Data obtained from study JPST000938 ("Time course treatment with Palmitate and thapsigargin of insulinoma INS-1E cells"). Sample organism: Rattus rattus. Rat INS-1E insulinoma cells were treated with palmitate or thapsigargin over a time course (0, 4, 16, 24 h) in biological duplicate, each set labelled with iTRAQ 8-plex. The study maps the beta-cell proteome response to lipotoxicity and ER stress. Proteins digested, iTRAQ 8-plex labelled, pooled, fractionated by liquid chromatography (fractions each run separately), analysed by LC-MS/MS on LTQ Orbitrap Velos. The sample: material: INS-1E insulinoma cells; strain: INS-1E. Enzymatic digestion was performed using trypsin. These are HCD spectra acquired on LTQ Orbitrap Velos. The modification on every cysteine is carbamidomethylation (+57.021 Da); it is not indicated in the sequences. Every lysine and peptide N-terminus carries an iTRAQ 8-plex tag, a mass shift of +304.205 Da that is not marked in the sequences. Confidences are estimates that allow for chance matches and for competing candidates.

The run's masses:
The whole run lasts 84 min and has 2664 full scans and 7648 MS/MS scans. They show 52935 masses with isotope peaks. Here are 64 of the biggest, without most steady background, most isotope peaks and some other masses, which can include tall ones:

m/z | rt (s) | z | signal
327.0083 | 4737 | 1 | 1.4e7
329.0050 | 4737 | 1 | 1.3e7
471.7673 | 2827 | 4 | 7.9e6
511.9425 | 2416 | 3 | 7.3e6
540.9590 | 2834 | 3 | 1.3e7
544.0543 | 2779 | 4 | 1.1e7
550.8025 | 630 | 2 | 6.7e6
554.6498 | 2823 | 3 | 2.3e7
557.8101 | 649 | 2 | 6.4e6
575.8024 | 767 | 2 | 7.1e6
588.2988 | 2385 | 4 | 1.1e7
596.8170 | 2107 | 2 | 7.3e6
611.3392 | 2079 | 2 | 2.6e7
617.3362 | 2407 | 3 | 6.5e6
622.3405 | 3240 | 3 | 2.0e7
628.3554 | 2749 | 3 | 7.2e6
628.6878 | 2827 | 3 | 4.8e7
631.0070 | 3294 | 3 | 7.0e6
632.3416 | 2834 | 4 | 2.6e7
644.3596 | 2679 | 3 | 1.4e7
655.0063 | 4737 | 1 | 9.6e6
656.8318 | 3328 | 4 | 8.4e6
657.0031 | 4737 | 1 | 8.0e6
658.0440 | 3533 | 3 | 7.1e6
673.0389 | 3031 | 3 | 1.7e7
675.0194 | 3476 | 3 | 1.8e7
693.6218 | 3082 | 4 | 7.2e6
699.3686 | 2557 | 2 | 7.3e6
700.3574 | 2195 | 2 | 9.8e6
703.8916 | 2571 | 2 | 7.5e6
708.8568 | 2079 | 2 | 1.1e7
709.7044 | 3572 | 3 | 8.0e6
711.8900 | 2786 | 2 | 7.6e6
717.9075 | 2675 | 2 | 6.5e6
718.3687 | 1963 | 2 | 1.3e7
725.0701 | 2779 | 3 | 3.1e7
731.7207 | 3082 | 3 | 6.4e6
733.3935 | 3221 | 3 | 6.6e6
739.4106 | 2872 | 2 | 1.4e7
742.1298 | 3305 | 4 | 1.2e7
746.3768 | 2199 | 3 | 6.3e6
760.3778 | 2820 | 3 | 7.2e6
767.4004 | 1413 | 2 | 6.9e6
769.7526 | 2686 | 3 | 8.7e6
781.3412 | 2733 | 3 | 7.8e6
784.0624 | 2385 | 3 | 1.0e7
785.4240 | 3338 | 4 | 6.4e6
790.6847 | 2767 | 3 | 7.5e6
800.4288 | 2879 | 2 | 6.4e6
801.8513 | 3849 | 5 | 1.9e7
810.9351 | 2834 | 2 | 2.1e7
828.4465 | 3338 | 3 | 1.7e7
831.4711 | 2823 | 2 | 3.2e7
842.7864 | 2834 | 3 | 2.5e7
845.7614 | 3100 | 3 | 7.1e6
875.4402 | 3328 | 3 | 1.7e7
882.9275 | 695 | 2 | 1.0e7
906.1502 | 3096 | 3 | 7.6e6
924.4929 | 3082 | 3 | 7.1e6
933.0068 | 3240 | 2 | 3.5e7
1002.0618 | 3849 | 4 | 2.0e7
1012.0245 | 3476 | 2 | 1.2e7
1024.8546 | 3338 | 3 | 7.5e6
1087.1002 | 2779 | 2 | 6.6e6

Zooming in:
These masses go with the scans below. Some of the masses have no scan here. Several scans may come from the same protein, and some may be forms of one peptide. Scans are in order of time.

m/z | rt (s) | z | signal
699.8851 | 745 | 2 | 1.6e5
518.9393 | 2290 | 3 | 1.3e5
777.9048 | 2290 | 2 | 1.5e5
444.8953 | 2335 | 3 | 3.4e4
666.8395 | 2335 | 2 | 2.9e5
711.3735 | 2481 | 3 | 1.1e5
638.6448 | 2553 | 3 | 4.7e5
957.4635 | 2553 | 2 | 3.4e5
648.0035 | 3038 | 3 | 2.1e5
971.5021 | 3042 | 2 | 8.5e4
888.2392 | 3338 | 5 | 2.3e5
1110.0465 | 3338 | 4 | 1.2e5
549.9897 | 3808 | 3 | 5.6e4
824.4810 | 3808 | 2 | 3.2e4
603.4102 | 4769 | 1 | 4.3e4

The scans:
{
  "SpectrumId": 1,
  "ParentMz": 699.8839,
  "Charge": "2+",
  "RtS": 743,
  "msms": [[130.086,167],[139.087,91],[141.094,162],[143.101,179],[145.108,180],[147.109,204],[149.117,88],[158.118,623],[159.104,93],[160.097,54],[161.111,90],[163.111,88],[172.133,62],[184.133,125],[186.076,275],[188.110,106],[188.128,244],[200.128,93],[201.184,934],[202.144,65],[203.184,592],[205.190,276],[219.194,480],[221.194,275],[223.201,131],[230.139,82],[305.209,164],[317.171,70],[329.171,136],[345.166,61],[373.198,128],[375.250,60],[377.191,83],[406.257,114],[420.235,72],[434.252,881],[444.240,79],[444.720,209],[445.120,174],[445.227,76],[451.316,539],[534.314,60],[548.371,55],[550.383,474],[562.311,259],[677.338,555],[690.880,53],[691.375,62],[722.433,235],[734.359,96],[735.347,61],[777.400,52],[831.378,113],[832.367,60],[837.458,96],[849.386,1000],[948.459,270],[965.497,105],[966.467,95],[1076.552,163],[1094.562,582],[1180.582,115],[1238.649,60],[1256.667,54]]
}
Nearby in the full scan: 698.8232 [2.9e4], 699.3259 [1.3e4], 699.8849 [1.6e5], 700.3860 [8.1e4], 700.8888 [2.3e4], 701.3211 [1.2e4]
Call: EQN(deam)GDVK (confidence 99%)
Fragment annotation: y_1 = 451.316; y_2 = 550.383; y_4 = 722.433; y_5 = 837.458; b_1 = 434.252; b_2 = 562.311; b_3 = 677.338; b_4 = 734.359; b_5 = 849.386; b_6 = 948.459; b_5-18 = 831.378; a_1 = 406.257; a_2 = 534.314; p-18^2 = 690.880; p-17^2 = 691.375; cleaved tag = 305.209; b_5-18+i = 832.367

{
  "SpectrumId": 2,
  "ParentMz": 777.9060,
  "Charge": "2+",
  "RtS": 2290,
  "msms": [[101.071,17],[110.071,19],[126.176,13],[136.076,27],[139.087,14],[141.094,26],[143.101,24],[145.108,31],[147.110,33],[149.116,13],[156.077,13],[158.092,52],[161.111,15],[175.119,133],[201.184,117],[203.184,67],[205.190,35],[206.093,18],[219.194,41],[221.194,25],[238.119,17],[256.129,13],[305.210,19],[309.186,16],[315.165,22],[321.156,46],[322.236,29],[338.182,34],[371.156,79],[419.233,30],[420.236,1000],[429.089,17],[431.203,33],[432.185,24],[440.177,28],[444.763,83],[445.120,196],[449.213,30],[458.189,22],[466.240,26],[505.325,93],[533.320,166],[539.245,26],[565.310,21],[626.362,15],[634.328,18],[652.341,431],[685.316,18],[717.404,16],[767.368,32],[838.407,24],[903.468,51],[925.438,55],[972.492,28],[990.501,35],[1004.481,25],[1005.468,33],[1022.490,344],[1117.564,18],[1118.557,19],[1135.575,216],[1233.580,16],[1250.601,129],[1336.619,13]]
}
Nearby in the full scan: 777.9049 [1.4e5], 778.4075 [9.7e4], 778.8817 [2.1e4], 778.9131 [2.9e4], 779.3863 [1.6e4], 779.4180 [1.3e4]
Call: DLPSADSVQYR (confidence 99%)
Fragment annotation: y_1 = 175.119; y_2 = 338.182; y_3 = 466.240; y_4 = 565.310; y_5 = 652.341; y_6 = 767.368; y_7 = 838.407; y_8 = 925.438; y_9 = 1022.490; y_10 = 1135.575; b_1 = 420.236; b_2 = 533.320; b_4 = 717.404; b_6 = 903.468; b_7 = 990.501; y_1-17 = 158.092; y_2-17 = 321.156; y_3-17 = 449.213; y_5-18 = 634.328; y_9-18 = 1004.481; y_9-17 = 1005.468; y_10-18 = 1117.564; y_10-17 = 1118.557; b_7-18 = 972.492; a_2 = 505.325; internal PSA-18 = 238.119; internal PSA = 256.129; internal SVQ = 315.165; internal PSAD = 371.156; internal PSADS = 458.189; imm. Q = 101.071; imm. Y = 136.076; cleaved tag = 305.210

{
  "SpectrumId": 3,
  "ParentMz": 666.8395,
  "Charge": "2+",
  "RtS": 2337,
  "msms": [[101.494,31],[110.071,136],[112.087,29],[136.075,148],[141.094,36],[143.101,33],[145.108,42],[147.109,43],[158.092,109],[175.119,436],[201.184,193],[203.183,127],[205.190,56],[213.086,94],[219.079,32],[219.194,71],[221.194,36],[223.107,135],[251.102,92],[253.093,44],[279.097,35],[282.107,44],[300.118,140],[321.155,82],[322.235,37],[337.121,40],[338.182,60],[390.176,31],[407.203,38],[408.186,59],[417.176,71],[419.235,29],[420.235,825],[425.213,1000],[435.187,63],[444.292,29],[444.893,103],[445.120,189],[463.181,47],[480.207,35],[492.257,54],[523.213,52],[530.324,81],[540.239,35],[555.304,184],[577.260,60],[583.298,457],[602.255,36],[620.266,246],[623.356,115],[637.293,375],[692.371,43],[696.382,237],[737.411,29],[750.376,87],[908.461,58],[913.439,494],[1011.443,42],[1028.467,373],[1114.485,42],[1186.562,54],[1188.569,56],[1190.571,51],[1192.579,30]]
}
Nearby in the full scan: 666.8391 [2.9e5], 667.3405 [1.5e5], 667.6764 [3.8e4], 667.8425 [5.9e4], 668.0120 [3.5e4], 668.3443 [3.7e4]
Call: DYIPDSYR (confidence 99%)
Fragment annotation: y_1 = 175.119; y_2 = 338.182; y_3 = 425.213; y_4 = 540.239; y_5 = 637.293; y_6 = 750.376; y_7 = 913.439; b_1 = 420.235; b_2 = 583.298; b_3 = 696.382; b_5 = 908.461; y_1-17 = 158.092; y_2-17 = 321.155; y_3-18 = 407.203; y_3-17 = 408.186; y_4-17 = 523.213; y_5-17 = 620.266; a_2 = 555.304; internal PD = 213.086; internal SY-28 = 223.107; internal SY = 251.102; internal PDS-18 = 282.107; internal PDS = 300.118; internal PDSY = 463.181; imm. R-17 = 112.087; imm. Y = 136.075

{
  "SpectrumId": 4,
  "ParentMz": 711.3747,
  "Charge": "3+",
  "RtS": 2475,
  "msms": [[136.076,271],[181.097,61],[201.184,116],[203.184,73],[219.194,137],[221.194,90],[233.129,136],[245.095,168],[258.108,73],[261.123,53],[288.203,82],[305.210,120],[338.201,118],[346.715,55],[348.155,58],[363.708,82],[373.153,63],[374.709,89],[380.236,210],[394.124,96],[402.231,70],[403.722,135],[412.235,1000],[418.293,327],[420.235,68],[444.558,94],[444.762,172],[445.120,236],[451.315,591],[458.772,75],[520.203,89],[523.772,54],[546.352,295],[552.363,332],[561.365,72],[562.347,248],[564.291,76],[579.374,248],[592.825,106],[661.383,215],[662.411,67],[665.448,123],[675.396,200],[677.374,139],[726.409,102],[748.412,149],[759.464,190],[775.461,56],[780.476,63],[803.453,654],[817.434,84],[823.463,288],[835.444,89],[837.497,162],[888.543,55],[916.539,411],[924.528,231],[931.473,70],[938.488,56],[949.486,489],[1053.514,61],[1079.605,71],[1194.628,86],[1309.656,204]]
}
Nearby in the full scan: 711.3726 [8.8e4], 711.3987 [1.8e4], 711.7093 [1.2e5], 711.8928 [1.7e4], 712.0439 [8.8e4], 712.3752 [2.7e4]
Call: LQEQIYDDPM(ox)QK (confidence 99%)
Fragment annotation: y_1 = 451.315; y_2 = 579.374; y_3 = 726.409; y_3^2 = 363.708; y_4 = 823.463; y_4^2 = 412.235; y_5 = 938.488; y_6 = 1053.514; b_1 = 418.293; b_2 = 546.352; b_3 = 675.396; b_4 = 803.453; b_5 = 916.539; b_6 = 1079.605; b_7 = 1194.628; b_8 = 1309.656; y_2-18 = 561.365; y_2-17 = 562.347; y_3-64 = 662.411; y_4-64 = 759.464; y_4-64^2 = 380.236; y_4-17^2 = 403.722; a_4 = 775.461; a_5 = 888.543; internal PM(ox) = 245.095; internal QE = 258.108; internal PM(ox)Q = 373.153; internal YDD = 394.124; imm. Y = 136.076; cleaved tag = 305.210

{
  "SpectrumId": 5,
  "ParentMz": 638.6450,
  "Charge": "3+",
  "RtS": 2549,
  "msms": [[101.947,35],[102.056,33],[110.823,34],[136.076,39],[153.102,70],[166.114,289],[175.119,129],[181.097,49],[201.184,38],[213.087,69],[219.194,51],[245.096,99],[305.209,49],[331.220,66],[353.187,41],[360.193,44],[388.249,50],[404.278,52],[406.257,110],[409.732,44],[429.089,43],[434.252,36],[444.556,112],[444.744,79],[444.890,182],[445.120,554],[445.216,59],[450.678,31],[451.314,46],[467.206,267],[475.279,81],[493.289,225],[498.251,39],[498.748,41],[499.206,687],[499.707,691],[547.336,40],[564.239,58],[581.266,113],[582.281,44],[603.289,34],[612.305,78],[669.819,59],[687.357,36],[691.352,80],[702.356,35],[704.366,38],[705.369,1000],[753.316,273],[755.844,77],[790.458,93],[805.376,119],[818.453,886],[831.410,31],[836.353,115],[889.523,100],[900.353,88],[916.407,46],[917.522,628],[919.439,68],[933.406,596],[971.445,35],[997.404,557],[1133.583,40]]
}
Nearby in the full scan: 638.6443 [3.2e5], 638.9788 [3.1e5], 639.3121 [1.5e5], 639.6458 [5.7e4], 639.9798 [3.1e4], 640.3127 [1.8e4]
Call: TSPDLVPM(ox)GDW(diox)TSR (confidence 85%)
Fragment annotation: y_1 = 175.119; y_4 = 581.266; y_6 = 753.316; y_7 = 900.353; y_7^2 = 450.678; y_8 = 997.404; y_8^2 = 499.206; b_1 = 406.257; b_2 = 493.289; b_4 = 705.369; b_5 = 818.453; b_6 = 917.522; y_4-17 = 564.239; y_7-64 = 836.353; y_8-64 = 933.406; y_8-64^2 = 467.206; b_2-18 = 475.279; b_4-18 = 687.357; a_5 = 790.458; a_6 = 889.523; internal PD = 213.087; internal PM(ox) = 245.096; cleaved tag = 305.209; y_8^2+i = 499.707

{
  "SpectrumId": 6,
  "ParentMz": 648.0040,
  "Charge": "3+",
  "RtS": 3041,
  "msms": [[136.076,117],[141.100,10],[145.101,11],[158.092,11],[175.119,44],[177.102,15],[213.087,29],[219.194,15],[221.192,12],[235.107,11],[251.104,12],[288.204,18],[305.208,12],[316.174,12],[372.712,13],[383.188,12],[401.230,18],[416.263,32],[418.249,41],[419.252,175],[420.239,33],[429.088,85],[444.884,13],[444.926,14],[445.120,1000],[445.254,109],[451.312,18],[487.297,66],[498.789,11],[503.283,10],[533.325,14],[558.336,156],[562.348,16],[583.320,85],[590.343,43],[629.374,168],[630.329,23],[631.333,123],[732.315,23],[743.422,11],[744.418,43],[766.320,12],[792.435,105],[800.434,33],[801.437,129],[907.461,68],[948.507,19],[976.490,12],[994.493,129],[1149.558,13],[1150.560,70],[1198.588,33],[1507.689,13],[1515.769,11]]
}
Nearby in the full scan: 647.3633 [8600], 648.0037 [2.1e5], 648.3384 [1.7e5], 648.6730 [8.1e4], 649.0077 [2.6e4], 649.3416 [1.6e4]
Call: NPDLGFSDYAAAQLR (confidence 99%)
Fragment annotation: y_1 = 175.119; y_2 = 288.204; y_3 = 416.263; y_4 = 487.297; y_5 = 558.336; y_6 = 629.374; y_7 = 792.435; y_8 = 907.461; y_9 = 994.493; y_11 = 1198.588; b_1 = 419.252; b_3 = 631.333; b_4 = 744.418; b_5 = 801.437; b_6 = 948.507; b_8 = 1150.560; y_1-17 = 158.092; y_9-18 = 976.490; internal PD = 213.087; internal FS = 235.107; internal PDLG = 383.188; imm. Y = 136.076; cleaved tag = 305.208

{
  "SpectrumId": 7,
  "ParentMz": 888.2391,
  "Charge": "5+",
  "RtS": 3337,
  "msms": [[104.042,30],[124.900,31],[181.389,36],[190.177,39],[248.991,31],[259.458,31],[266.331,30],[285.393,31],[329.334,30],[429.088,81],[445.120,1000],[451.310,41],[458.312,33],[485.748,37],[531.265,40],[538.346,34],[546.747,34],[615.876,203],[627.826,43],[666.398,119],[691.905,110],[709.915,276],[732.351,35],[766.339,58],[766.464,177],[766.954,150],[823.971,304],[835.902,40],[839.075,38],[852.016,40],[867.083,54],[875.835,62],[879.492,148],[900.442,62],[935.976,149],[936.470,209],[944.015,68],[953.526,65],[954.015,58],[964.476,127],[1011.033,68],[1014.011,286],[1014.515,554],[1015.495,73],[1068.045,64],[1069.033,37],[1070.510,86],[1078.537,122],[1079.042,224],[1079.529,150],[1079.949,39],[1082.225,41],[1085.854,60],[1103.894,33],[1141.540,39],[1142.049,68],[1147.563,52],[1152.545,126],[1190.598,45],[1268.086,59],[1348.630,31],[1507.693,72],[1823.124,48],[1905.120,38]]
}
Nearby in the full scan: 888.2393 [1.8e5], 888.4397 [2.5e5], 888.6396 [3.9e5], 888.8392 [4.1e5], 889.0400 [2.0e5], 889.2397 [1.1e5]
Call: LEYCEALAM(ox)LREAGVEM(ox)DDEEDLSTPNEKLLGR (confidence 90%)
Fragment annotation: y_4 = 458.312; y_8^2 = 615.876; y_9^2 = 666.398; y_10^2 = 709.915; y_11^2 = 766.464; y_12^2 = 823.971; y_16^2 = 1068.045; y_17^2 = 1141.540; b_6 = 1070.510; b_12^2 = 900.442; b_13^2 = 935.976; b_14^2 = 964.476; b_15^2 = 1014.011; b_16^2 = 1078.537; y_13-18^2 = 879.492; y_14-18^2 = 944.015; y_11^2+i = 766.954; b_13^2+i = 936.470; b_15^2+i = 1014.515; b_16^2+i = 1079.042; b_16^2+2i = 1079.529; y_17^2+i = 1142.049

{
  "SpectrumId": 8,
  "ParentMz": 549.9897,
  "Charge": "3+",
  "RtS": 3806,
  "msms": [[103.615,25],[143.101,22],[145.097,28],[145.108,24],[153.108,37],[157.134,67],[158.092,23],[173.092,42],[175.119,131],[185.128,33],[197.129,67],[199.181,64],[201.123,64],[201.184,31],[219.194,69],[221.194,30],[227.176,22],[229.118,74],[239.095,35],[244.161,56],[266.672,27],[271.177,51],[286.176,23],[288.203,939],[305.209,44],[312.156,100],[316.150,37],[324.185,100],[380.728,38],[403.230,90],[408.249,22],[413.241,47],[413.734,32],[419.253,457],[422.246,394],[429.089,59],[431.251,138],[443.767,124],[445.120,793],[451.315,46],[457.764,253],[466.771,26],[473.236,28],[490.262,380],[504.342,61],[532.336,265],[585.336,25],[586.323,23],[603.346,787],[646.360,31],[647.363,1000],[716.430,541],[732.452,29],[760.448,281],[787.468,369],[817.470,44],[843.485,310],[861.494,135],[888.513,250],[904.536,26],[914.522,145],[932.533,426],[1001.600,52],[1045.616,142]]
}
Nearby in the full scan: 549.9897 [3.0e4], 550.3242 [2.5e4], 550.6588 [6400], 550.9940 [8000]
Call: NIDLTAIISDLR (confidence 99%)
Fragment annotation: y_1 = 175.119; y_2 = 288.203; y_3 = 403.230; y_4 = 490.262; y_5 = 603.346; y_6 = 716.430; y_7 = 787.468; y_8 = 888.513; y_9 = 1001.600; b_1 = 419.253; b_2 = 532.336; b_3 = 647.363; b_4 = 760.448; b_5 = 861.494; b_6 = 932.533; b_7 = 1045.616; y_1-17 = 158.092; y_2-17 = 271.177; y_4-17 = 473.236; y_5-18 = 585.336; y_5-17 = 586.323; b_5-18 = 843.485; b_6-18 = 914.522; a_2 = 504.342; a_4 = 732.452; a_6 = 904.536; internal TA-28 = 145.097; internal AI-28 = 157.134; internal TA = 173.092; internal AI = 185.128; internal II-28 = 199.181; internal IS = 201.123; internal II = 227.176; internal ID = 229.118; internal LTA = 286.176; internal ISD = 316.150; cleaved tag = 305.209

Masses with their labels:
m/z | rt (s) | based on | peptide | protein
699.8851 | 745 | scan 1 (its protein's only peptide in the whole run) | EQN(deam)GDVK | Psmd12 (rests on one peptide)
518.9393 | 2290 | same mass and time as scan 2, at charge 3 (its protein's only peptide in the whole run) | DLPSADSVQYR | Nup205 (rests on one peptide)
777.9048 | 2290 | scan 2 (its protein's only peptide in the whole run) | DLPSADSVQYR | Nup205 (rests on one peptide)
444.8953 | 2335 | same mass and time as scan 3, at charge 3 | DYIPDSYR | Prrc2b
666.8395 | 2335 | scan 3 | DYIPDSYR | Prrc2b
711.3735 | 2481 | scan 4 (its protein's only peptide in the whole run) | LQEQIYDDPM(ox)QK | Pclo (rests on one peptide)
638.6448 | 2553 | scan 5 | TSPDLVPM(ox)GDW(diox)TSR | Ap2a2
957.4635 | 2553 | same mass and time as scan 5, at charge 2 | TSPDLVPM(ox)GDW(diox)TSR | Ap2a2
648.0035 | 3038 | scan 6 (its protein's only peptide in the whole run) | NPDLGFSDYAAAQLR | Syf2 (rests on one peptide)
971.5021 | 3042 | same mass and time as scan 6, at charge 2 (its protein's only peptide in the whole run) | NPDLGFSDYAAAQLR | Syf2 (rests on one peptide)
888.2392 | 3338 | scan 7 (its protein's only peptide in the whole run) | LEYCEALAM(ox)LREAGVEM(ox)DDEEDLSTPNEKLLGR | Dars1 (rests on one peptide)
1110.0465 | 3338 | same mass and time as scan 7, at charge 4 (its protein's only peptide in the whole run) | LEYCEALAM(ox)LREAGVEM(ox)DDEEDLSTPNEKLLGR | Dars1 (rests on one peptide)
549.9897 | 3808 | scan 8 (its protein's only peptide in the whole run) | NIDLTAIISDLR | Odf2 (rests on one peptide)
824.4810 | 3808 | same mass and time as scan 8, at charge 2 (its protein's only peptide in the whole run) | NIDLTAIISDLR | Odf2 (rests on one peptide)
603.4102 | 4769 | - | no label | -